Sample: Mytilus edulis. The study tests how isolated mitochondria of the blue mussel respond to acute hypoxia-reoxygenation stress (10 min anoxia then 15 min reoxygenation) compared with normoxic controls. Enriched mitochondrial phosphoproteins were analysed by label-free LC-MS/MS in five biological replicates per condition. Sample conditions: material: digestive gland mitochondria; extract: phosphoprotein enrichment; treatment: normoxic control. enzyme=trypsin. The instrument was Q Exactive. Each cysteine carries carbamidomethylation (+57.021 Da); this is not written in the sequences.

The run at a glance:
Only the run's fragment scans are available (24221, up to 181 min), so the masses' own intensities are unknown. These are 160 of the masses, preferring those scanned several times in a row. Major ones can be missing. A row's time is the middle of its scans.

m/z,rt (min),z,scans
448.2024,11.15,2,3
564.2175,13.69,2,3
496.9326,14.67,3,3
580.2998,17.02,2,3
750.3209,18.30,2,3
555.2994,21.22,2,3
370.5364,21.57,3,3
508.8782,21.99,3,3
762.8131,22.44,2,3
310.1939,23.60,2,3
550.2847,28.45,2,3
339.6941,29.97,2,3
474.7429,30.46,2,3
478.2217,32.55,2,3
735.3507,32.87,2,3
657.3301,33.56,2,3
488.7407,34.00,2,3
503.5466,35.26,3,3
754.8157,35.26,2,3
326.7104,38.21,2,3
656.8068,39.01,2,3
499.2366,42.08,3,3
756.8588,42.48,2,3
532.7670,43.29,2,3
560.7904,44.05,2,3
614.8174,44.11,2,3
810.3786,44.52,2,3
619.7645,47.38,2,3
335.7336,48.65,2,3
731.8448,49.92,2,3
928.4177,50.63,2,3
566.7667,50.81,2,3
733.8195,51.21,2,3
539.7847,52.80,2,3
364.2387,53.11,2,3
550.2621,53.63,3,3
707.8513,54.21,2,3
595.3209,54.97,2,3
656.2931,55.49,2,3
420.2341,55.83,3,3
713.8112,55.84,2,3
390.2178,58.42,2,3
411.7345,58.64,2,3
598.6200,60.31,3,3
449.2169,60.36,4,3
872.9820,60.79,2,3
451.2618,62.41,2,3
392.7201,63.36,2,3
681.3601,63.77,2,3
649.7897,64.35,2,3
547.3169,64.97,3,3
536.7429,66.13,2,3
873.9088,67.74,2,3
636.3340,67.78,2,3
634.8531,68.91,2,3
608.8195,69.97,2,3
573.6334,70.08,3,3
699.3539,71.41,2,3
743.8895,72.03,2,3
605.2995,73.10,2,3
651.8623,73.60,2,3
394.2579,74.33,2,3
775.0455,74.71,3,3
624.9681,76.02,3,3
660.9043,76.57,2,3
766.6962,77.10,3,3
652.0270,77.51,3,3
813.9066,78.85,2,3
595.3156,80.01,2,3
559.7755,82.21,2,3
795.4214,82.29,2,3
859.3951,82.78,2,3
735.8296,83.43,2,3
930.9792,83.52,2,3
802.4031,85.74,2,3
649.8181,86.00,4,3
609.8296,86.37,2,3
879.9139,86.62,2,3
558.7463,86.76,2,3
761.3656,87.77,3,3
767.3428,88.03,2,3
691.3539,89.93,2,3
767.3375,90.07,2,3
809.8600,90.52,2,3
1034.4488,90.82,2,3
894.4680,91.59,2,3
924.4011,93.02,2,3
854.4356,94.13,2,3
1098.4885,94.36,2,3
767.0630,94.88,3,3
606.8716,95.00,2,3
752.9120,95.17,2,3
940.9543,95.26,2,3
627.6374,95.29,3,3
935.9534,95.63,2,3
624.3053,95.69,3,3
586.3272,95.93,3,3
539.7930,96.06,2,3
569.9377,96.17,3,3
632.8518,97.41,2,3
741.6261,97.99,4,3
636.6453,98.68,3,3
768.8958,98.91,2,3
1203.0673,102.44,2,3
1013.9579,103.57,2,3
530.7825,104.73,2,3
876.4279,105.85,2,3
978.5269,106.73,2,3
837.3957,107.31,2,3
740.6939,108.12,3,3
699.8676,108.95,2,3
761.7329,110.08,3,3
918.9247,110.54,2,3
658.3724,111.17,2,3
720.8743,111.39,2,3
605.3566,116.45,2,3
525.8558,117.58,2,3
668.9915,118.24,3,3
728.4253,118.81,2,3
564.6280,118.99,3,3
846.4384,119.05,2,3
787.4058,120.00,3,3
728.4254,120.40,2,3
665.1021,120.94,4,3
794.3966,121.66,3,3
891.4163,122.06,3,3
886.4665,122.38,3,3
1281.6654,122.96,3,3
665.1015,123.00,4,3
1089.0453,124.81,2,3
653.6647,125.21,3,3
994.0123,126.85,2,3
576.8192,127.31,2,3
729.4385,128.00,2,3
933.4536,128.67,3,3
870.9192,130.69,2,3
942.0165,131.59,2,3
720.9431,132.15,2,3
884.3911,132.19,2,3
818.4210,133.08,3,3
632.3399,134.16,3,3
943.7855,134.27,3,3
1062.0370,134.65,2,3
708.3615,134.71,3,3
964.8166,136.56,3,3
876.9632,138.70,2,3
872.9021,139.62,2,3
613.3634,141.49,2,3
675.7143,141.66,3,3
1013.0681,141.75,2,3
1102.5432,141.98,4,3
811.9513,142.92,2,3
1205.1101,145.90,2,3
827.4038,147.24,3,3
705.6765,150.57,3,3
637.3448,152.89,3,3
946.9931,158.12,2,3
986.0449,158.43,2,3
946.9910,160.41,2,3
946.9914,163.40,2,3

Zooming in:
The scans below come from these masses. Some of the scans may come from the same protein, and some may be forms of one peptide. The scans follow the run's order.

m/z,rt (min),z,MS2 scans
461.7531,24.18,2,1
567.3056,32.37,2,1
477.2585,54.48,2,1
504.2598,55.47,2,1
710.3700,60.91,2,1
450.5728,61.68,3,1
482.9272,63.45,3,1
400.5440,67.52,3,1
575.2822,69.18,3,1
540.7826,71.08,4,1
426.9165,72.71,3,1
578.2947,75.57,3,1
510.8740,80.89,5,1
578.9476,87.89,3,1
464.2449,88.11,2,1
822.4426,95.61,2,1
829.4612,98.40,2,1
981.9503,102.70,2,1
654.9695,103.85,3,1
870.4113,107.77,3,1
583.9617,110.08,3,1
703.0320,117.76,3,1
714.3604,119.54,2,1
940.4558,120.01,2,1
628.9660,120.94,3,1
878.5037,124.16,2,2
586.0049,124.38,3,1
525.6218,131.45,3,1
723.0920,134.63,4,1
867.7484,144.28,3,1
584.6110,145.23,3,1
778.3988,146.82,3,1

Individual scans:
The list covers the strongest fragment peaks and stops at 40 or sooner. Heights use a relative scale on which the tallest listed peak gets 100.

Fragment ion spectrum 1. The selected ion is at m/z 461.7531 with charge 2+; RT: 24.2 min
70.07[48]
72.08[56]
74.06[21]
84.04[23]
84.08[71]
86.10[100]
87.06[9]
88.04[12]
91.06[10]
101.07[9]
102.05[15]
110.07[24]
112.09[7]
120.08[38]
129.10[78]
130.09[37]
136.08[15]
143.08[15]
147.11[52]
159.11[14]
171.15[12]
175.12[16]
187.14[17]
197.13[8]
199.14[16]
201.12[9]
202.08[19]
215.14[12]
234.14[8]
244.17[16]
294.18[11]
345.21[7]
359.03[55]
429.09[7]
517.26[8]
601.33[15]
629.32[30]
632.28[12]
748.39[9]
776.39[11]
Potential peptides:
#1 TIREEFK	0.80
#2 another sequence or form	0.20
From: ABC-type glutathione-S-conjugate transporter (MEDL_58074, A0A8S3UR05), if the peptide is right
Fragment assignments: 74.06 is a1, 84.04 is E-H2O immonium, 84.08 is K-NH3 immonium, 86.10 is L/I immonium, 102.05 is E immonium, 112.09 is R-NH3 immonium, 120.08 is F immonium, 129.10 is y1-H2O, 130.09 is y1-NH3, 147.11 is y1, 187.14 is a2, 197.13 is b2-H2O, 215.14 is b2, 294.18 is y2, 601.33 is a5, 629.32 is b5, 748.39 is a6, 776.39 is b6

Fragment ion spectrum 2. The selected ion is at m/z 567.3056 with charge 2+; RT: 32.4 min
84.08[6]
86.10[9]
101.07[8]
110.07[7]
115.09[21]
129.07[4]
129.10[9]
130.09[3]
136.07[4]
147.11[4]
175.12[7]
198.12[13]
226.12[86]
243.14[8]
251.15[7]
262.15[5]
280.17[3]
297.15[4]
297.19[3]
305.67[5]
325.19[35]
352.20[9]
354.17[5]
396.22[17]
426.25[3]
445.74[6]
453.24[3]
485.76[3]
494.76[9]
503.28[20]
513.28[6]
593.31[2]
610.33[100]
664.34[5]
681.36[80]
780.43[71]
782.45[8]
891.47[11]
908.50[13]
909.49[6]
Potential peptides:
#1 GAPQVAPSGPPR	0.99
From: SAM domain-containing protein (MEDL_4681, A0A8S3PYR3)
Fragment assignments: 101.07 is a2, 129.07 is b2, 175.12 is y1, 198.12 is a3, 226.12 is b3, 297.15 is y6-NH3++, 305.67 is y6++, 325.19 is int. PQV, 352.20 is y3-NH3, 354.17 is b4, 396.22 is int. APQV, 426.25 is y4, 445.74 is y9-H2O++, 453.24 is b5, 494.76 is y10-NH3++, 503.28 is y10++, 513.28 is y5, 593.31 is y6-NH3, 610.33 is y6, 664.34 is y7-NH3, 681.36 is y7, 780.43 is y8, 891.47 is y9-NH3, 908.50 is y9

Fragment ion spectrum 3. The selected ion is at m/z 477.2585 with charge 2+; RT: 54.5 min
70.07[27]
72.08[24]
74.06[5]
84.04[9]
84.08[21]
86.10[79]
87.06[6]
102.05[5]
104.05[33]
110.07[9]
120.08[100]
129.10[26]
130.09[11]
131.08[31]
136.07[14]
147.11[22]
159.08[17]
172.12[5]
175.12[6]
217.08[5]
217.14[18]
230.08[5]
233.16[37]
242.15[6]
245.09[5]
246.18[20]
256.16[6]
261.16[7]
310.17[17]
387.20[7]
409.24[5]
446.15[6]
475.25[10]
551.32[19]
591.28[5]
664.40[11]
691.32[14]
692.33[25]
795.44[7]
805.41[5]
Potential peptides:
#1 SAMIAAVYK	0.99
From: ABC-type glutathione-S-conjugate transporter (MEDL_58074, A0A8S3UR05)
Fragment assignments: 72.08 is V immonium, 84.08 is K-NH3 immonium, 86.10 is L/I immonium, 104.05 is M immonium, 129.10 is y1-H2O, 130.09 is y1-NH3, 131.08 is a2, 136.07 is Y immonium, 147.11 is y1, 159.08 is b2, 242.15 is int. AAV, 256.16 is int. IAA, 310.17 is y2, 387.20 is int. AMIA, 409.24 is y3, 551.32 is y5, 664.40 is y6, 795.44 is y7

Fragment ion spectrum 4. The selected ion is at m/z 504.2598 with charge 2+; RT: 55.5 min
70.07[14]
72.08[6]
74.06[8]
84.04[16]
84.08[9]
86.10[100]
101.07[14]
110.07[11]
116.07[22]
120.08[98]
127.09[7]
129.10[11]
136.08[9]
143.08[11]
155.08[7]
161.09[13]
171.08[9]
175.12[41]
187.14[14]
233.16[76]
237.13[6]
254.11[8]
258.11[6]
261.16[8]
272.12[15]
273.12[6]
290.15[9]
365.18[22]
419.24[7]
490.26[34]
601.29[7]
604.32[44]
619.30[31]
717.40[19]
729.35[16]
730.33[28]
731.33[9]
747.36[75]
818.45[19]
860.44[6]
Potential peptides:
#1 FIQESLDR	0.99
From: ABC-type glutathione-S-conjugate transporter (MEDL_58074, A0A8S3UR05)
Fragment assignments: 84.04 is E-H2O immonium, 86.10 is L/I immonium, 101.07 is Q immonium, 120.08 is F immonium, 175.12 is y1, 233.16 is a2, 258.11 is int. QE, 261.16 is b2, 273.12 is y2-NH3, 290.15 is y2, 365.18 is y6-H2O++, 490.26 is y4, 601.29 is y5-H2O, 619.30 is y5, 729.35 is y6-H2O, 730.33 is y6-NH3, 747.36 is y6, 860.44 is y7
Further peaks fit a co-eluting peptide: STTINAMLR [z=2] - 419.24 is y3, 604.32 is y5, 717.40 is y6, 818.45 is y7

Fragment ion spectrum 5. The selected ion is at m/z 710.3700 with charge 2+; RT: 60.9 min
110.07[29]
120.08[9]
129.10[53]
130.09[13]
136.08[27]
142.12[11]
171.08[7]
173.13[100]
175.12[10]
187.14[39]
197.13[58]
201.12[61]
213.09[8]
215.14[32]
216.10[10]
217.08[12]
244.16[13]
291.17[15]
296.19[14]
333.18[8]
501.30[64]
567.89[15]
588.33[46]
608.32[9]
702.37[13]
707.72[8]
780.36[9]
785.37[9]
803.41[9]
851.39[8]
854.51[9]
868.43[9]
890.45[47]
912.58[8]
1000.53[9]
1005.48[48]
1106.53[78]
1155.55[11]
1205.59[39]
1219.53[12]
Potential peptides:
#1 ITVTDSTNSPLSGK	0.99
From: PI4KA (MEDL_48710, A0A8S3TXU0)
Fragment assignments: 129.10 is y1-H2O, 130.09 is y1-NH3, 173.13 is int. TV-CO, 187.14 is a2, 197.13 is b2-H2O, 201.12 is int. TV, 215.14 is b2, 216.10 is int. TN, 217.08 is int. TD, 291.17 is y3, 296.19 is b3-H2O, 501.30 is y5, 588.33 is y6, 702.37 is y7, 803.41 is y8, 890.45 is y9, 1005.48 is y10, 1106.53 is y11, 1205.59 is y12

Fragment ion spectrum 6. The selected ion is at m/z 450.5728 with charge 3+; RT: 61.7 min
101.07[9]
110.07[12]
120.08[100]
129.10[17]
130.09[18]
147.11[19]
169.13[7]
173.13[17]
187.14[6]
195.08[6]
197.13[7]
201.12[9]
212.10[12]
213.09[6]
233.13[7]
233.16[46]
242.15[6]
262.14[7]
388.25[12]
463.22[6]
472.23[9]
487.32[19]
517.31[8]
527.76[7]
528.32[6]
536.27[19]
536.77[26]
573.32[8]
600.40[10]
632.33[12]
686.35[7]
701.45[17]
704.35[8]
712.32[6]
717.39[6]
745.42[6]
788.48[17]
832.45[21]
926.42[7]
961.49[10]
Compared with scan 4, the neutral mass is about 342.19 Da heavier. Shifted by that mass: that scan's y1 to 517.31 (y4 here), y2 to 632.33 (y5 here), y4 to 832.45 (y7 here), y5 to 961.49 (y8 here).
Potential peptides:
#1 FIQESLDRVDK	0.99
From: ABC-type glutathione-S-conjugate transporter (MEDL_58074, A0A8S3UR05)
Fragment assignments: 101.07 is Q immonium, 120.08 is F immonium, 129.10 is y1-H2O, 130.09 is y1-NH3, 147.11 is y1, 233.16 is a2, 242.15 is int. IQ, 262.14 is y2, 517.31 is y4, 536.27 is b9-NH3++, 536.77 is y9-NH3++, 632.33 is y5, 745.42 is y6, 832.45 is y7, 961.49 is y8
Further peaks fit a co-eluting peptide: LSTIVGLAK [z=2] - 201.12 is b2, 388.25 is y4, 487.32 is y5, 600.40 is y6, 701.45 is y7, 788.48 is y8

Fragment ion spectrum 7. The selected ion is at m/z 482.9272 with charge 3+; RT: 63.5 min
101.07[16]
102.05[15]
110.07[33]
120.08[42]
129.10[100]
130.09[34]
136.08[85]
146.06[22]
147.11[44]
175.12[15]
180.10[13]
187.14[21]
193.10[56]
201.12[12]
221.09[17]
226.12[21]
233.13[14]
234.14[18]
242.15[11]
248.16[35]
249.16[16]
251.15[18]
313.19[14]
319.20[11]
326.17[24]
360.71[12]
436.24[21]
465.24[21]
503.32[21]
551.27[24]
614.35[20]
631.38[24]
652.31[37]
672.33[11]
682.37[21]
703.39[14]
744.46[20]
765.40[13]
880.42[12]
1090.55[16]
Potential peptides:
#1 LDKPLDLTDSTTK	0.99
From: Uncharacterized protein (MEDL_8155, A0A8S3QEK0)
Fragment assignments: 129.10 is y1-H2O, 130.09 is y1-NH3, 147.11 is y1, 201.12 is a2, 248.16 is y2, 326.17 is int. PLD, 436.24 is y4, 551.27 is y5, 652.31 is y6, 682.37 is b6, 765.40 is y7, 880.42 is y8, 1090.55 is y10

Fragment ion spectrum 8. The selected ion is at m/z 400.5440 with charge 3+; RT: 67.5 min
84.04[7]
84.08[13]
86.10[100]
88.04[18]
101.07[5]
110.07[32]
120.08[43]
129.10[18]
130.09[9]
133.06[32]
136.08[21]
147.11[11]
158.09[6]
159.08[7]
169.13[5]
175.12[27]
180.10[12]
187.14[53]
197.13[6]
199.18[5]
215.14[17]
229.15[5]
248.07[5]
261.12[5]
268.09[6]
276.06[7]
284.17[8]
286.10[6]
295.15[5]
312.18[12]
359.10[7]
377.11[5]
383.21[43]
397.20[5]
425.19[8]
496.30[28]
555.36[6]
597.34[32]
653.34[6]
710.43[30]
Potential peptides:
#1 DCTILTIAHR	0.99
From: ABC-type glutathione-S-conjugate transporter (MEDL_58074, A0A8S3UR05)
Fragment assignments: 86.10 is L/I immonium, 88.04 is a1, 110.07 is H immonium, 158.09 is y1-NH3, 175.12 is y1, 187.14 is int. TI-CO, 197.13 is int. TI-H2O, 215.14 is int. TI, 248.07 is a2, 276.06 is b2, 295.15 is y2-NH3, 312.18 is y2, 359.10 is b3-H2O, 377.11 is b3, 383.21 is y3, 496.30 is y4, 597.34 is y5, 710.43 is y6

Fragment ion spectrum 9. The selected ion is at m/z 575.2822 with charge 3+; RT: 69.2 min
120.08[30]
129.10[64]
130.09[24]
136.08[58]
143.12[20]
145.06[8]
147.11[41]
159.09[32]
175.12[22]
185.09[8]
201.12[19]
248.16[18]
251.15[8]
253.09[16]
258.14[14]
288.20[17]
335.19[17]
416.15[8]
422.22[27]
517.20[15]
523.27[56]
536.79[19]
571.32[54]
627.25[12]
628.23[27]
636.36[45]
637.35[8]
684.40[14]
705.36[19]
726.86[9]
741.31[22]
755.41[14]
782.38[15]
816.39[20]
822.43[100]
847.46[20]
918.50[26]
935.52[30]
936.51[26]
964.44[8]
Potential peptides:
#1 GSQTYDHIWITSSTK	0.99
From: Uncharacterized protein (MEDL_10751, A0A8S3QKQ5)
Fragment assignments: 129.10 is y1-H2O, 130.09 is y1-NH3, 136.08 is Y immonium, 145.06 is b2, 147.11 is y1, 159.09 is W immonium, 248.16 is y2, 251.15 is int. HI, 253.09 is int. DH, 335.19 is y3, 416.15 is int. YDH, 422.22 is y4, 517.20 is int. TYDH, 523.27 is y5, 536.79 is y9++, 636.36 is y6, 822.43 is y7, 935.52 is y8

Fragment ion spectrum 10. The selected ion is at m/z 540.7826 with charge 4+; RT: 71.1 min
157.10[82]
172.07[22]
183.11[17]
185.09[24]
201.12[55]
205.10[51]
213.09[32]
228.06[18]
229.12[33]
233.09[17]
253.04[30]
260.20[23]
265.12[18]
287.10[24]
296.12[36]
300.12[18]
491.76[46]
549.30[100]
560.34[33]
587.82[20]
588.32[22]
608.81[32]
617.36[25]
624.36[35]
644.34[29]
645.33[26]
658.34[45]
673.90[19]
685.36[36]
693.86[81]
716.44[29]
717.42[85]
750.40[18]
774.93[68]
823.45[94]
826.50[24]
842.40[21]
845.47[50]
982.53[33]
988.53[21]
Potential peptides:
#1 NGDLDPDSVQHRPLEGVAIK	0.99
From: ABC-type glutathione-S-conjugate transporter (MEDL_58074, A0A8S3UR05)
Fragment assignments: 172.07 is b2, 260.20 is y2, 287.10 is b3, 300.12 is int. PDS, 549.30 is y15+++, 560.34 is y10++, 624.36 is y11++, 673.90 is y12++, 717.42 is y13++, 774.93 is y14++, 823.45 is y15++, 826.50 is y8

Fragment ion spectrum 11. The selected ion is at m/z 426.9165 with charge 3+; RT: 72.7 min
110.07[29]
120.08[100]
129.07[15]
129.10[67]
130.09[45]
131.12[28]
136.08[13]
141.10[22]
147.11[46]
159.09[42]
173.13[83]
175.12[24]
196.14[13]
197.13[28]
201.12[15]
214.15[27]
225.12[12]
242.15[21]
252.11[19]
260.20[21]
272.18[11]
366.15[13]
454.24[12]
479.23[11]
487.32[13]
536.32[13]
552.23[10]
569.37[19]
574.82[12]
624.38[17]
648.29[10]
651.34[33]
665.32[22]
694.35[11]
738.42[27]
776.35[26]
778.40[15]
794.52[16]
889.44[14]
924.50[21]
Potential peptides:
#1 IQIWNHNILK	0.99
From: CAPN5 (MEDL_49413, A0A8S3U057)
Fragment assignments: 110.07 is H immonium, 129.10 is y1-H2O, 130.09 is y1-NH3, 147.11 is y1, 159.09 is W immonium, 214.15 is a2, 225.12 is b2-NH3, 242.15 is b2, 260.20 is y2, 366.15 is int. NHN, 454.24 is y7-NH3++, 479.23 is int. NHNI, 487.32 is y4, 552.23 is int. WNHN, 574.82 is y9-NH3++, 624.38 is y5, 738.42 is y6, 889.44 is b7-NH3, 924.50 is y7

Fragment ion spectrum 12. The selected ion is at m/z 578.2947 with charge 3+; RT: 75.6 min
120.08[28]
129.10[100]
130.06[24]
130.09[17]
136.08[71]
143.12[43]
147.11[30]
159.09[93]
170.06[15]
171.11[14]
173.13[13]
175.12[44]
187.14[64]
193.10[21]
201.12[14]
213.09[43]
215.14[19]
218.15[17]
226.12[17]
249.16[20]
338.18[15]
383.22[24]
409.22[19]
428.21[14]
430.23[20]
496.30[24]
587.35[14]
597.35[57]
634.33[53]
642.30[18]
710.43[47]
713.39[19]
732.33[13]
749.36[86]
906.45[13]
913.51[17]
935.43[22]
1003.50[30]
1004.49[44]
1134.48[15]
Compared with scan 8, this peptide measures about 533.25 Da heavier. The peaks in common include scan 8's y1, y3, y4, y5 and y6.
Potential peptides:
#1 EEFKDCTILTIAHR	0.90
From: ABC-type glutathione-S-conjugate transporter (MEDL_58074, A0A8S3UR05)
Fragment assignments: 120.08 is F immonium, 175.12 is y1, 383.22 is y3, 496.30 is y4, 597.35 is y5, 710.43 is y6

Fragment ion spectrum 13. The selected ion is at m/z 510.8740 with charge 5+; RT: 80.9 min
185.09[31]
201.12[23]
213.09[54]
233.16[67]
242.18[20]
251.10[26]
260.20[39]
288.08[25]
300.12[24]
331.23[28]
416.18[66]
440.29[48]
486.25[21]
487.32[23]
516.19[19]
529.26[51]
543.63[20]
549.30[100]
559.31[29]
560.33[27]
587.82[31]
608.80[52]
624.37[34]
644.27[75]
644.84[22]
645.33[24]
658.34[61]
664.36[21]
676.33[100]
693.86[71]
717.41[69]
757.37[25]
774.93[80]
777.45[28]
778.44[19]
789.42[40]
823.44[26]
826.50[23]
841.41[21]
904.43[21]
Potential peptides:
#1 FLKN[Deamidated]GDLDPDSVQHRPLEGVAIK selected as M+1	0.90
From: ABC-type glutathione-S-conjugate transporter (MEDL_58074, A0A8S3UR05)
Fragment assignments: 185.09 is int. DP-CO, 213.09 is int. DP, 233.16 is a2, 242.18 is y2-H2O, 260.20 is y2, 288.08 is int. N[Deamidated]GD, 300.12 is int. PDS, 331.23 is y3, 416.18 is int. KN[Deamidated]GD, 487.32 is y5, 549.30 is y15+++, 560.33 is y10++, 624.37 is y11++, 645.33 is b17+++, 676.33 is b6, 717.41 is y13++, 774.93 is y14++, 789.42 is b7, 823.44 is y15++, 826.50 is y8, 904.43 is b8

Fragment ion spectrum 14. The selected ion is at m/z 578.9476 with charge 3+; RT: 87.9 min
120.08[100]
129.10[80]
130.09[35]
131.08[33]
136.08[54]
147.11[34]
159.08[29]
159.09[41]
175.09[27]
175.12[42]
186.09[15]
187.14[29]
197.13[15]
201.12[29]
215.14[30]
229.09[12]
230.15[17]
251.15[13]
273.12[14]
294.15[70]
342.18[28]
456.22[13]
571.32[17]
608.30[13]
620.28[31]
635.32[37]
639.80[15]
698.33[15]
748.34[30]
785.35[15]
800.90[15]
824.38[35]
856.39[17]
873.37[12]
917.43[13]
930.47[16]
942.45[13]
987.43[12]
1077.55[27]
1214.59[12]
Potential peptides:
#1 ASGQLHFDMLNNIM[Oxidation]K	0.99
From: a variant or close relative of ABC-type glutathione-S-conjugate transporter (MEDL_58074, A0A8S3UR05)
Fragment assignments: 120.08 is F immonium, 129.10 is y1-H2O, 130.09 is y1-NH3, 131.08 is a2, 147.11 is y1, 159.08 is b2, 230.15 is y2-CH4SO, 273.12 is int. SGQ, 294.15 is y2, 342.18 is int. LNN, 571.32 is y5-CH4SO, 635.32 is y5, 639.80 is y10++, 856.39 is b8, 930.47 is y8-CH4SO, 987.43 is b9, 1214.59 is y10-CH4SO

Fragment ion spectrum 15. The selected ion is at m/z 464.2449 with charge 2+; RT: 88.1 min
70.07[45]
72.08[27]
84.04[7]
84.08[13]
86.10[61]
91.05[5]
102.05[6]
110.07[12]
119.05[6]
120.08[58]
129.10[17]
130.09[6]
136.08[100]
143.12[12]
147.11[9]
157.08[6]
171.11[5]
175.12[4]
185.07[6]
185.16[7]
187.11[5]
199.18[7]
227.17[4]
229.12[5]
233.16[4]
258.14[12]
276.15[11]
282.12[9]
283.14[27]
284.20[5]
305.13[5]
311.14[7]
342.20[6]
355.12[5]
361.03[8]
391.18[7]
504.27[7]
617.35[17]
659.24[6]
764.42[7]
Potential peptides:
#1 YFLLDEK	0.99
From: Pleckstrin homology domain-containing family A member 1 (MEDL_1645, A0A8S3PTU4)
Fragment assignments: 84.04 is E-H2O immonium, 84.08 is K-NH3 immonium, 86.10 is L/I immonium, 102.05 is E immonium, 120.08 is F immonium, 129.10 is y1-H2O, 130.09 is y1-NH3, 136.08 is Y immonium, 147.11 is y1, 199.18 is int. LL-CO, 227.17 is int. LL, 229.12 is int. LD, 258.14 is y2-H2O, 276.15 is y2, 283.14 is a2, 311.14 is b2, 342.20 is int. LLD, 391.18 is y3, 504.27 is y4, 617.35 is y5, 764.42 is y6

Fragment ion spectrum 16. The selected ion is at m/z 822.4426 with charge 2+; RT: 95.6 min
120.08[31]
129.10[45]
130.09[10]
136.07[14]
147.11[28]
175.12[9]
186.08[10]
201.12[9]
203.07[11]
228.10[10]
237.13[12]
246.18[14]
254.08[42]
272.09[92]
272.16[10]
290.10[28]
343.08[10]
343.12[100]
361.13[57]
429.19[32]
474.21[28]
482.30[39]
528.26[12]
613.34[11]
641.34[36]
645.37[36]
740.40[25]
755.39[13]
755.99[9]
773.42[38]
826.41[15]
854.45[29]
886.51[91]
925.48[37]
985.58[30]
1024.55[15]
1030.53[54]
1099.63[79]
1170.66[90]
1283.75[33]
Potential peptides:
#1 DSSALANVLQYHVVK	0.99
From: FAS1 domain-containing protein (MEDL_61336, A0A8S3UVK6)
Fragment assignments: 129.10 is y1-H2O, 130.09 is y1-NH3, 136.07 is Y immonium, 147.11 is y1, 186.08 is int. AN, 203.07 is b2, 237.13 is int. HV, 246.18 is y2, 272.09 is b3-H2O, 272.16 is int. SAL, 290.10 is b3, 343.12 is b4-H2O, 361.13 is b4, 474.21 is b5, 482.30 is y4, 645.37 is y5, 773.42 is y6, 886.51 is y7, 985.58 is y8, 1099.63 is y9, 1170.66 is y10, 1283.75 is y11

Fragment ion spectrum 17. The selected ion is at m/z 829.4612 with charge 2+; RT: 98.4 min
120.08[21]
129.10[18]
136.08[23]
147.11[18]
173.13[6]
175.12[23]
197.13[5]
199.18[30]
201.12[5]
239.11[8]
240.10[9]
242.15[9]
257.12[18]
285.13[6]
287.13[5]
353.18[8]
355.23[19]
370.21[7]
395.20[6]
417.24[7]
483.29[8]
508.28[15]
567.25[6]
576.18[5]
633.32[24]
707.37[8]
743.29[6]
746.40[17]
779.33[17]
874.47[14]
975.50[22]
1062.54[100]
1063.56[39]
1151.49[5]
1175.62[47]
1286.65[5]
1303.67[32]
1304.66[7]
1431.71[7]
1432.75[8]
Potential peptides:
#1 LIQQLSTQITDLER	0.99
From: RUN domain-containing protein 1 (MEDL_37790, A0A8S3SYB6)
Fragment assignments: 173.13 is int. LS-CO, 175.12 is y1, 199.18 is a2, 201.12 is int. LS, 242.15 is int. IQ, 257.12 is int. QQ, 287.13 is y2-NH3, 355.23 is b3, 370.21 is int. IQQ, 417.24 is y3, 483.29 is b4, 633.32 is y5, 707.37 is y12-H2O++, 746.40 is y6, 874.47 is y7, 975.50 is y8, 1062.54 is y9, 1175.62 is y10, 1286.65 is y11-NH3, 1303.67 is y11, 1431.71 is y12

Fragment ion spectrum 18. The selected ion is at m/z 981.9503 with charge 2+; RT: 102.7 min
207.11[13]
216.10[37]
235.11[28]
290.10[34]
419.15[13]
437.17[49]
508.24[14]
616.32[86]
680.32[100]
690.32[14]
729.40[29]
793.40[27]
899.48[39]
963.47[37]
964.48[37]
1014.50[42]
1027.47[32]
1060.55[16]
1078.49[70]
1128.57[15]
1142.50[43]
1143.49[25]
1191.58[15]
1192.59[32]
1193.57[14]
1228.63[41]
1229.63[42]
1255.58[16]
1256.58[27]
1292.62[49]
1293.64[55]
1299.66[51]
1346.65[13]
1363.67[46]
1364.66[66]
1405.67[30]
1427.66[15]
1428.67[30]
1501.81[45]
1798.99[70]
Potential peptides:
#1 FSSDVATIDSM[Oxidation]LPM[Oxidation]NFR	0.99
From: ABC-type glutathione-S-conjugate transporter (MEDL_58074, A0A8S3UR05)
Fragment assignments: 207.11 is a2, 235.11 is b2, 290.10 is int. SSD, 419.15 is b4-H2O, 437.17 is b4, 616.32 is y5-CH4SO, 680.32 is y5, 729.40 is y6-CH4SO, 793.40 is y6, 963.47 is y8-CH4SO, 964.48 is y8-CH4SO isotope, 1027.47 is y8, 1078.49 is y9-CH4SO, 1142.50 is y9, 1191.58 is y10-CH4SO, 1255.58 is y10, 1292.62 is y11-CH4SO, 1363.67 is y12-CH4SO, 1364.66 is y12-CH4SO isotope, 1427.66 is y12

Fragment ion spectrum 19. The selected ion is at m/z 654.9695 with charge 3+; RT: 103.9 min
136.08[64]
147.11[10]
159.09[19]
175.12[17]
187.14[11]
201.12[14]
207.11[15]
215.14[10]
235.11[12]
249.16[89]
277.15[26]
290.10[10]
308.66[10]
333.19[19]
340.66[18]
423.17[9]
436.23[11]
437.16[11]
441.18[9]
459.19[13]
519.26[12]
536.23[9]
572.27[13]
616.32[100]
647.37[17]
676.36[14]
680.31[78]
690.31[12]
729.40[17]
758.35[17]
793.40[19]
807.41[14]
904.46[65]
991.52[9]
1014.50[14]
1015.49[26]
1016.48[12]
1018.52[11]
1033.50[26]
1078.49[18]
Same neutral mass as scan 18, in a different charge state. Recurring here: that scan's b2, b4, y5 and y6.
Potential peptides:
#1 FSSDVATIDSM[Oxidation]LPM[Oxidation]NFR	0.90
From: ABC-type glutathione-S-conjugate transporter (MEDL_58074, A0A8S3UR05)
Fragment assignments: 175.12 is y1, 207.11 is a2, 235.11 is b2, 290.10 is int. SSD, 308.66 is y5-CH4SO++, 340.66 is y5++, 436.23 is y3, 437.16 is b4, 519.26 is y4-CH4SO, 536.23 is b5, 616.32 is y5-CH4SO, 680.31 is y5, 690.31 is b7-H2O, 729.40 is y6-CH4SO, 793.40 is y6, 1078.49 is y9-CH4SO

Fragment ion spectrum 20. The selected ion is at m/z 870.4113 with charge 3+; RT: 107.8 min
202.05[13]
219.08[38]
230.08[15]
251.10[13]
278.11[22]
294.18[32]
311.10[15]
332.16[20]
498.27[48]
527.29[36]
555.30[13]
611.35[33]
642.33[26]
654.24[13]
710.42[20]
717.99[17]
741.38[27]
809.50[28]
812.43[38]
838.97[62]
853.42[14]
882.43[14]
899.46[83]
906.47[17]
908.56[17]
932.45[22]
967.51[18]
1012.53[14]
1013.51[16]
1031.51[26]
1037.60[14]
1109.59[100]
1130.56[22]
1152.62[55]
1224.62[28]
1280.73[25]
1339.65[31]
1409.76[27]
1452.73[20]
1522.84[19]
Potential peptides:
#1 AVYNNADVYM[Oxidation]LDDPLSAVDSHVGK	0.90
From: ABC-type glutathione-S-conjugate transporter (MEDL_58074, A0A8S3UR05)
Fragment assignments: 527.29 is y5, 555.30 is y11++, 642.33 is y6, 741.38 is y7, 812.43 is y8, 882.43 is y9-NH3, 899.46 is y9, 1012.53 is y10, 1109.59 is y11, 1224.62 is y12, 1339.65 is y13, 1452.73 is y14
Further peaks fit a co-eluting peptide: AM[Oxidation]IEKDEVVVIGFFK [z=2] - 219.08 is b2, 294.18 is y2, 332.16 is b3, 498.27 is y4, 611.35 is y5, 710.42 is y6, 908.56 is y8, 1031.51 is b9, 1037.60 is y9, 1152.62 is y10, 1280.73 is y11, 1409.76 is y12

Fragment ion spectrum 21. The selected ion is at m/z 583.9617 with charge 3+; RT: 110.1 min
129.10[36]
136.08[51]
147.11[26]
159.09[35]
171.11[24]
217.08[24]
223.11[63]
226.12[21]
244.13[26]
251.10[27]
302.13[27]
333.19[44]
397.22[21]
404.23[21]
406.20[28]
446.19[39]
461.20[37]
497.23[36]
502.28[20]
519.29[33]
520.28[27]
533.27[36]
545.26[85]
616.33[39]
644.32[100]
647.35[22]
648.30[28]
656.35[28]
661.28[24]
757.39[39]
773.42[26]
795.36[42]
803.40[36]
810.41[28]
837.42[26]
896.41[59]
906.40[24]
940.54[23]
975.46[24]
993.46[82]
Potential peptides:
#1 DKSDVVIPTFDEAWK	0.99
From: ABC-type glutathione-S-conjugate transporter (MEDL_58074, A0A8S3UR05)
Fragment assignments: 129.10 is y1-H2O, 147.11 is y1, 159.09 is W immonium, 226.12 is b2-H2O, 244.13 is b2, 302.13 is int. SDV, 333.19 is y2, 404.23 is y3, 446.19 is b4, 461.20 is int. PTFD, 497.23 is y8++, 533.27 is y4, 545.26 is b5, 616.33 is a6, 644.32 is b6, 648.30 is y5, 661.28 is int. PTFDEA, 795.36 is y6, 896.41 is y7, 975.46 is y8-H2O, 993.46 is y8

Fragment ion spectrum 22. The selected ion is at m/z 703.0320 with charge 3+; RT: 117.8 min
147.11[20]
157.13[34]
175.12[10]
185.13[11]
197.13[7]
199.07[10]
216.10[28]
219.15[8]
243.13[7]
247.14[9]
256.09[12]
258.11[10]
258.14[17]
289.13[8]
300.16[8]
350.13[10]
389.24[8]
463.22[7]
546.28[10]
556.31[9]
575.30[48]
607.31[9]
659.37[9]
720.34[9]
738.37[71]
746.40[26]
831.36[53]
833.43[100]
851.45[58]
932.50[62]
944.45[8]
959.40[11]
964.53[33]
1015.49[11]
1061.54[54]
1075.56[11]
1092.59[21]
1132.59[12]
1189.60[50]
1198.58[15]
Potential peptides:
#1 AICKDDQLAQLLYGELEK	0.99
From: PI4KA (MEDL_48710, A0A8S3TXU0)
Fragment assignments: 147.11 is y1, 157.13 is a2, 185.13 is b2, 243.13 is int. EL, 258.14 is y2-H2O, 289.13 is int. CK, 300.16 is int. GEL, 350.13 is int. YGE, 389.24 is y3, 463.22 is int. LYGE, 575.30 is y5, 738.37 is y6, 831.36 is b7, 833.43 is y7-H2O, 851.45 is y7, 944.45 is b8, 964.53 is y8, 1015.49 is b9, 1075.56 is y9-NH3, 1092.59 is y9

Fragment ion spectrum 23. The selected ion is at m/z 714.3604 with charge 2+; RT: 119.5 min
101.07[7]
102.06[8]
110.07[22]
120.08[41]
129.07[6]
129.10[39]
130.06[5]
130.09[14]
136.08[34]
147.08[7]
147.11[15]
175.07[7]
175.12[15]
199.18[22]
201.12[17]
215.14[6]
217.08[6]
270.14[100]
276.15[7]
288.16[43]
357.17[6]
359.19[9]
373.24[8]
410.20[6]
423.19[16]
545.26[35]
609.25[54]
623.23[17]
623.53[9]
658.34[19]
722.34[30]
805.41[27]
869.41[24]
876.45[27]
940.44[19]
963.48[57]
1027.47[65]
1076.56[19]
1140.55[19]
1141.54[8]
Potential peptides:
#1 SSLISAFLGEM[Oxidation]EK	0.99
From: a variant or close relative of ABC-type glutathione-S-conjugate transporter (MEDL_58074, A0A8S3UR05)
Fragment assignments: 102.06 is E immonium, 120.08 is F immonium, 129.10 is y1-H2O, 130.09 is y1-NH3, 147.08 is a2, 147.11 is y1, 175.07 is b2, 201.12 is int. SL, 270.14 is b3-H2O, 276.15 is y2, 288.16 is b3, 359.19 is y3-CH4SO, 423.19 is y3, 545.26 is y5-CH4SO, 609.25 is y5, 658.34 is y6-CH4SO, 722.34 is y6, 805.41 is y7-CH4SO, 869.41 is y7, 876.45 is y8-CH4SO, 940.44 is y8, 963.48 is y9-CH4SO, 1027.47 is y9, 1076.56 is y10-CH4SO, 1140.55 is y10

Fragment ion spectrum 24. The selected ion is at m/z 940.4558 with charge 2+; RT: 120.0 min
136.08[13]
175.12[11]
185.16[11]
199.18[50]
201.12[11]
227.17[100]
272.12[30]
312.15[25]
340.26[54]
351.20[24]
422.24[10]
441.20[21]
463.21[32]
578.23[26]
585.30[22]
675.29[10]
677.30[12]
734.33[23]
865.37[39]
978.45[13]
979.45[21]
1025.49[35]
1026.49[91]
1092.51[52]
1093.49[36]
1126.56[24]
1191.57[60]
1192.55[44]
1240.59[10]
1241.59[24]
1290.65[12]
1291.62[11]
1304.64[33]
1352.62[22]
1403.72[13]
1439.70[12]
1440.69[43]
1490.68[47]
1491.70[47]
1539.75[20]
Potential peptides:
#1 TSTVGEIVNLMGVDCQR selected as M+1	0.99
From: ABC-type glutathione-S-conjugate transporter (MEDL_58074, A0A8S3UR05)
Fragment assignments: 175.12 is y1, 272.12 is b3-H2O, 463.21 is y3, 578.23 is y4, 677.30 is y5, 734.33 is y6, 865.37 is y7, 978.45 is y8, 979.45 is y8 isotope, 1092.51 is y9, 1191.57 is y10, 1304.64 is y11, 1490.68 is y13, 1491.70 is y13 isotope

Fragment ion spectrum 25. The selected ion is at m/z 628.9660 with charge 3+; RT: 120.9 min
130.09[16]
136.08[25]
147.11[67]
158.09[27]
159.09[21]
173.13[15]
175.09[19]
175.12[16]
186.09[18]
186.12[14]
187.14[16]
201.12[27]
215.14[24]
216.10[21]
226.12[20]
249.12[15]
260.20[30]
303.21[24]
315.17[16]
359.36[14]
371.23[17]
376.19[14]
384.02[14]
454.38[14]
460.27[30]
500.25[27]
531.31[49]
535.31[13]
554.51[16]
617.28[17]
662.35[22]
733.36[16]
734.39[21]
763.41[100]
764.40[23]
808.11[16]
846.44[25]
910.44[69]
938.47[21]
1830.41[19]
Potential peptides:
#1 NATNVEQAFM[Oxidation]TMAAEIK	0.99
From: RAB1A (MEDL_18719, A0A8S3RBN7)
Fragment assignments: 130.09 is y1-NH3, 147.11 is y1, 158.09 is a2, 186.09 is b2, 216.10 is int. TN, 260.20 is y2, 315.17 is int. TNV, 371.23 is y3-H2O, 460.27 is y4, 500.25 is b5, 531.31 is y5, 662.35 is y6, 763.41 is y7, 846.44 is y8-CH4SO, 910.44 is y8

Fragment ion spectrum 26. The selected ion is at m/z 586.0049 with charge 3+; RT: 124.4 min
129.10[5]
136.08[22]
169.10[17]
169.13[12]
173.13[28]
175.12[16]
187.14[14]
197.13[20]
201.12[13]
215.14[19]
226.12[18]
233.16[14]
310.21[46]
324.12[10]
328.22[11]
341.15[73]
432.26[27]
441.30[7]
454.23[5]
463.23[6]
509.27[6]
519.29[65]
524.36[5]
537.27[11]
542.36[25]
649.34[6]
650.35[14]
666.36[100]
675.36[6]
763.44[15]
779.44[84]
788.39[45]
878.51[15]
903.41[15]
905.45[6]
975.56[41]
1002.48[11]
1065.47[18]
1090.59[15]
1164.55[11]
Potential peptides:
#1 LTILPQDPVLFSGSLR	0.70
#2 ITIIPQDPVLFSGSLR	0.30
From: ABC-type glutathione-S-conjugate transporter (MEDL_58074, A0A8S3UR05)
Fragment assignments (best match): 173.13 is int. SL-CO, 175.12 is y1, 187.14 is a2, 197.13 is b2-H2O, 201.12 is int. SL, 215.14 is b2, 226.12 is int. PQ, 310.21 is b3-H2O, 328.22 is b3, 341.15 is int. PQD, 432.26 is y4, 441.30 is b4, 454.23 is int. LPQD, 519.29 is y5, 537.27 is int. PQDPV, 650.35 is int. PQDPVL, 666.36 is y6, 763.44 is b7-H2O, 779.44 is y7, 878.51 is precursor++, 975.56 is y9, 1090.59 is y10

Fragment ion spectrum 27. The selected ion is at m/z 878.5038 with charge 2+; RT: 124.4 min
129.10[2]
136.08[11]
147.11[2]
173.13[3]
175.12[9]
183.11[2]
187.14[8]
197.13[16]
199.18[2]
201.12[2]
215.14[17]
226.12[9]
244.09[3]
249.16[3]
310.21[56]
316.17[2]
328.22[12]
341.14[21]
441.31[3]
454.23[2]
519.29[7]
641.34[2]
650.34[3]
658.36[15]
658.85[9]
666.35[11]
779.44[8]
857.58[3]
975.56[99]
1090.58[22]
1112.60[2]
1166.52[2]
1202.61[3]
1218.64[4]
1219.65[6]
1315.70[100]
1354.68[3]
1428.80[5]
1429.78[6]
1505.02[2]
Potential peptides:
#1 LTILPQDPVLFSGSLR	0.70
#2 ITIIPQDPVLFSGSLR	0.30
From: ABC-type glutathione-S-conjugate transporter (MEDL_58074, A0A8S3UR05)
Fragment assignments (best match): 173.13 is int. SL-CO, 175.12 is y1, 183.11 is int. SL-H2O, 187.14 is a2, 197.13 is b2-H2O, 201.12 is int. SL, 215.14 is b2, 226.12 is int. PQ, 244.09 is int. QD, 310.21 is b3-H2O, 328.22 is b3, 341.14 is int. PQD, 441.31 is b4, 454.23 is int. LPQD, 519.29 is y5, 658.36 is y12++, 666.35 is y6, 779.44 is y7, 975.56 is y9, 1090.58 is y10, 1218.64 is y11, 1315.70 is y12, 1428.80 is y13

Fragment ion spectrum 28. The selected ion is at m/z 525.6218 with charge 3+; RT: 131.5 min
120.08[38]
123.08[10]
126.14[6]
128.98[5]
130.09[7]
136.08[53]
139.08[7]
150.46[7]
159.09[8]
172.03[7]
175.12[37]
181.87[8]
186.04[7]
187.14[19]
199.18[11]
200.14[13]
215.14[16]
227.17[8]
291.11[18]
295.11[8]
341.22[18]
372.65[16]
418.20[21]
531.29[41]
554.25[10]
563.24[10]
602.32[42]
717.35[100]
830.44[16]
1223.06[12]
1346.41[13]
Potential peptides:
#1 LLNLGAYIDAIQDR	0.99
From: Palmitoyl-protein thioesterase 1 (MEDL_26244, A0A8S3RSR1)
Fragment assignments: 136.08 is Y immonium, 175.12 is y1, 199.18 is a2, 227.17 is b2, 341.22 is b3, 418.20 is y3, 531.29 is y4, 602.32 is y5, 717.35 is y6, 830.44 is y7

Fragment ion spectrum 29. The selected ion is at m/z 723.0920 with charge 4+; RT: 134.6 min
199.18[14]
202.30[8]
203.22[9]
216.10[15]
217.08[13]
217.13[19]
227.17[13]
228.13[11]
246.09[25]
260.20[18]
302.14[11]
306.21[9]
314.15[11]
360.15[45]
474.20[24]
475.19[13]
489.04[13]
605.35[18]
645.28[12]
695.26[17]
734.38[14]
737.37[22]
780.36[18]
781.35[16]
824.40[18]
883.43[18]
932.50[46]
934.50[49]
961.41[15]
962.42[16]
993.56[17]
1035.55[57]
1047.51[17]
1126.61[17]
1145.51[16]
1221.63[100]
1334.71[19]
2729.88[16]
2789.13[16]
Potential peptides:
#1 MNLDPFDQYTDSQIWTSLEHAHLK	0.90
From: ABC-type glutathione-S-conjugate transporter (MEDL_58074, A0A8S3UR05)
Fragment assignments: 216.10 is int. SQ, 217.08 is int. TD, 228.13 is int. NL, 246.09 is b2, 260.20 is y2, 360.15 is int. DPF, 474.20 is b4, 605.35 is y5, 734.38 is y6, 824.40 is y14-NH3++, 883.43 is y15++, 934.50 is y8, 961.41 is b8, 1035.55 is y9, 1221.63 is y10, 1334.71 is y11

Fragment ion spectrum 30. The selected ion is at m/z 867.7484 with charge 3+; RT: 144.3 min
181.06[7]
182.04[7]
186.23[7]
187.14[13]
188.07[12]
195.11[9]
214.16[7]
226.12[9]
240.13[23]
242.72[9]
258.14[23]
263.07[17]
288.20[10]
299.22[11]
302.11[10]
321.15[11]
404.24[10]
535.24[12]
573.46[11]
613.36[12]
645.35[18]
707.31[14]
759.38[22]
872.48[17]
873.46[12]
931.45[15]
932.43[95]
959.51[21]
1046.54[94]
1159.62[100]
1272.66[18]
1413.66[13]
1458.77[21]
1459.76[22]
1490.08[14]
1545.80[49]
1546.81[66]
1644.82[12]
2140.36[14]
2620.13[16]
Potential peptides:
#1 GSIYSWDM[Oxidation]VSGEILSSLNGHYIR selected as M+1	0.80
#2 GSIYSW[Oxidation]DMVSGEILSSLNGHYIR selected as M+1	0.10
From: FAS1 domain-containing protein (MEDL_61336, A0A8S3UVK6)
Fragment assignments (best match): 240.13 is b3-H2O, 258.14 is b3, 263.07 is int. DM[Oxidation], 288.20 is y2, 302.11 is int. WD, 645.35 is y5, 759.38 is y6, 872.48 is y7, 959.51 is y8, 1046.54 is y9, 1159.62 is y10, 1458.77 is y13, 1545.80 is y14, 1546.81 is y14 isotope

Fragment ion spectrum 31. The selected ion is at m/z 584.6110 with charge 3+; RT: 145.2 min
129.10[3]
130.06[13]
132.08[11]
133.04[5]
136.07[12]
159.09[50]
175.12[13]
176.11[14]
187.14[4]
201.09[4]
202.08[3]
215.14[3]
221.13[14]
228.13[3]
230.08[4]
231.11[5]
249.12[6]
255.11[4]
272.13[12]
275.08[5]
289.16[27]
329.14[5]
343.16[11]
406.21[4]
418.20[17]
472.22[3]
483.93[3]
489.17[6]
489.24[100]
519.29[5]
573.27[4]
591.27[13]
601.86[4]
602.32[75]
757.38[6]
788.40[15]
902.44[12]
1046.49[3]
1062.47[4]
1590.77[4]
Potential peptides:
#1 FTINDVCNWLAENR	0.99
From: SAM domain-containing protein (MEDL_4681, A0A8S3PYR3)
Fragment assignments: 133.04 is C(cam) immonium, 159.09 is W immonium, 175.12 is y1, 187.14 is int. TI-CO, 201.09 is int. AE, 202.08 is int. ND-CO, 215.14 is int. TI, 221.13 is a2, 228.13 is int. IN, 230.08 is int. ND, 231.11 is b2-H2O, 249.12 is b2, 272.13 is y2-NH3, 275.08 is int. CN, 289.16 is y2, 329.14 is int. NDV, 343.16 is int. IND, 418.20 is y3, 472.22 is y4-NH3, 489.17 is int. NDVC, 489.24 is y4, 573.27 is b5-H2O, 591.27 is b5, 602.32 is y5, 788.40 is y6, 902.44 is y7, 1062.47 is y8

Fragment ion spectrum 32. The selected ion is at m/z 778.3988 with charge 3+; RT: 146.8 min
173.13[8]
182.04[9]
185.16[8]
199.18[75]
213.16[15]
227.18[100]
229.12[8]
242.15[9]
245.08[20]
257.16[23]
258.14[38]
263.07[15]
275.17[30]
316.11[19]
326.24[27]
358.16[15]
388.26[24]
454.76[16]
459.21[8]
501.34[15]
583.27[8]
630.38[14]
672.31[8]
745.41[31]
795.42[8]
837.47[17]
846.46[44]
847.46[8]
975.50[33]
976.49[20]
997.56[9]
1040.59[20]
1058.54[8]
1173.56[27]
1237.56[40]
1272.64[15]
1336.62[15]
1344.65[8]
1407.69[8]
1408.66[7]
Potential peptides:
#1 ILVLDEATAAVDM[Oxidation]ETDELIQK	0.99
From: ABC-type glutathione-S-conjugate transporter (MEDL_58074, A0A8S3UR05)
Fragment assignments: 185.16 is int. LV-CO, 199.18 is a2, 213.16 is int. LV, 227.18 is b2, 229.12 is int. LD, 242.15 is int. IQ, 245.08 is int. DE, 257.16 is y2-H2O, 258.14 is y2-NH3, 263.07 is int. DM[Oxidation], 275.17 is y2, 316.11 is int. DEA, 326.24 is b3, 358.16 is int. LDE, 388.26 is y3, 459.21 is int. TDEL, 501.34 is y4, 630.38 is y5, 745.41 is y6, 837.47 is b8-H2O, 846.46 is y7, 975.50 is y8, 997.56 is b10, 1058.54 is y9-CH4SO, 1237.56 is y10, 1272.64 is y11-CH4SO, 1336.62 is y11, 1407.69 is y12

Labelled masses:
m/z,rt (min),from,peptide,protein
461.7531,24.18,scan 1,TIREEFK (uncertain),"ABC-type glutathione-S-conjugate transporter (A0A8S3UR05), if the peptide is right"
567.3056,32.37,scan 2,GAPQVAPSGPPR,SAM domain-containing protein (A0A8S3PYR3)
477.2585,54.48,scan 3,SAMIAAVYK,ABC-type glutathione-S-conjugate transporter (A0A8S3UR05)
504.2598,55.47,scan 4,FIQESLDR,ABC-type glutathione-S-conjugate transporter (A0A8S3UR05)
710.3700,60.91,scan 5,ITVTDSTNSPLSGK,PI4KA (A0A8S3TXU0)
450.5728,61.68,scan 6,FIQESLDRVDK,ABC-type glutathione-S-conjugate transporter (A0A8S3UR05)
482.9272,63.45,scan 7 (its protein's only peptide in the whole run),LDKPLDLTDSTTK,Uncharacterized protein (A0A8S3QEK0) (rests on one peptide)
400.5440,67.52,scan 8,DCTILTIAHR,ABC-type glutathione-S-conjugate transporter (A0A8S3UR05)
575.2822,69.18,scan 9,GSQTYDHIWITSSTK,Uncharacterized protein (A0A8S3QKQ5)
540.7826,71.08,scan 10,NGDLDPDSVQHRPLEGVAIK,ABC-type glutathione-S-conjugate transporter (A0A8S3UR05)
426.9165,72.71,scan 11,IQIWNHNILK,CAPN5 (A0A8S3U057)
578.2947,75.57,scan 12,EEFKDCTILTIAHR,ABC-type glutathione-S-conjugate transporter (A0A8S3UR05)
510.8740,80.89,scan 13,FLKN[Deamidated]GDLDPDSVQHRPLEGVAIK selected as M+1,ABC-type glutathione-S-conjugate transporter (A0A8S3UR05)
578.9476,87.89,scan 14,ASGQLHFDMLNNIM[Oxidation]K,a variant or close relative of ABC-type glutathione-S-conjugate transporter (A0A8S3UR05)
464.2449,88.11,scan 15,YFLLDEK,Pleckstrin homology domain-containing family A member 1 (A0A8S3PTU4)
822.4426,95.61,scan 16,DSSALANVLQYHVVK,FAS1 domain-containing protein (A0A8S3UVK6)
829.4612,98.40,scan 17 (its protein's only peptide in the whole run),LIQQLSTQITDLER,RUN domain-containing protein 1 (A0A8S3SYB6) (rests on one peptide)
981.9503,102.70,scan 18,FSSDVATIDSM[Oxidation]LPM[Oxidation]NFR,ABC-type glutathione-S-conjugate transporter (A0A8S3UR05)
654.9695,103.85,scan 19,FSSDVATIDSM[Oxidation]LPM[Oxidation]NFR,ABC-type glutathione-S-conjugate transporter (A0A8S3UR05)
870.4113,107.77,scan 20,AVYNNADVYM[Oxidation]LDDPLSAVDSHVGK,ABC-type glutathione-S-conjugate transporter (A0A8S3UR05)
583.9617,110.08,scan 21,DKSDVVIPTFDEAWK,ABC-type glutathione-S-conjugate transporter (A0A8S3UR05)
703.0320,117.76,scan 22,AICKDDQLAQLLYGELEK,PI4KA (A0A8S3TXU0)
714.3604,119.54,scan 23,SSLISAFLGEM[Oxidation]EK,a variant or close relative of ABC-type glutathione-S-conjugate transporter (A0A8S3UR05)
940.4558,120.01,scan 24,TSTVGEIVNLMGVDCQR selected as M+1,ABC-type glutathione-S-conjugate transporter (A0A8S3UR05)
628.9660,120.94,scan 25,NATNVEQAFM[Oxidation]TMAAEIK,RAB1A (A0A8S3RBN7)
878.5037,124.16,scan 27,LTILPQDPVLFSGSLR (I or L uncertain),ABC-type glutathione-S-conjugate transporter (A0A8S3UR05)
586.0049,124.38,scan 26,LTILPQDPVLFSGSLR (I or L uncertain),ABC-type glutathione-S-conjugate transporter (A0A8S3UR05)
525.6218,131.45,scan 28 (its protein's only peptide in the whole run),LLNLGAYIDAIQDR,Palmitoyl-protein thioesterase 1 (A0A8S3RSR1) (rests on one peptide)
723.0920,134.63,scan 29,MNLDPFDQYTDSQIWTSLEHAHLK,ABC-type glutathione-S-conjugate transporter (A0A8S3UR05)
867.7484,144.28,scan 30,GSIYSWDM[Oxidation]VSGEILSSLNGHYIR selected as M+1 (site uncertain),FAS1 domain-containing protein (A0A8S3UVK6)
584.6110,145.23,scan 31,FTINDVCNWLAENR,SAM domain-containing protein (A0A8S3PYR3)
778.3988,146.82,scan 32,ILVLDEATAAVDM[Oxidation]ETDELIQK,ABC-type glutathione-S-conjugate transporter (A0A8S3UR05)

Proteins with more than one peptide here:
- Scans 2 and 31: 2 peptides of SAM domain-containing protein (MEDL_4681, A0A8S3PYR3). These scans cover residues 14-27 and 223-234 of its 441 residues.
- Scans 3, 4, 6, 8, 10, 12, 13, 14, 18, 19, 20, 21, 23, 24, 26, 27, 29 and 32: 16 peptides of ABC-type glutathione-S-conjugate transporter (MEDL_58074, A0A8S3UR05) or of its close relatives. Scan 1 may belong here too.
- Scans 5 and 22: 2 peptides of PI4KA (MEDL_48710, A0A8S3TXU0). These scans cover residues 518-531 and 1342-1359 of its 1492 residues.
- Scans 16 and 30: 2 peptides of FAS1 domain-containing protein (MEDL_61336, A0A8S3UVK6). These scans cover residues 75-112 of its 315 residues.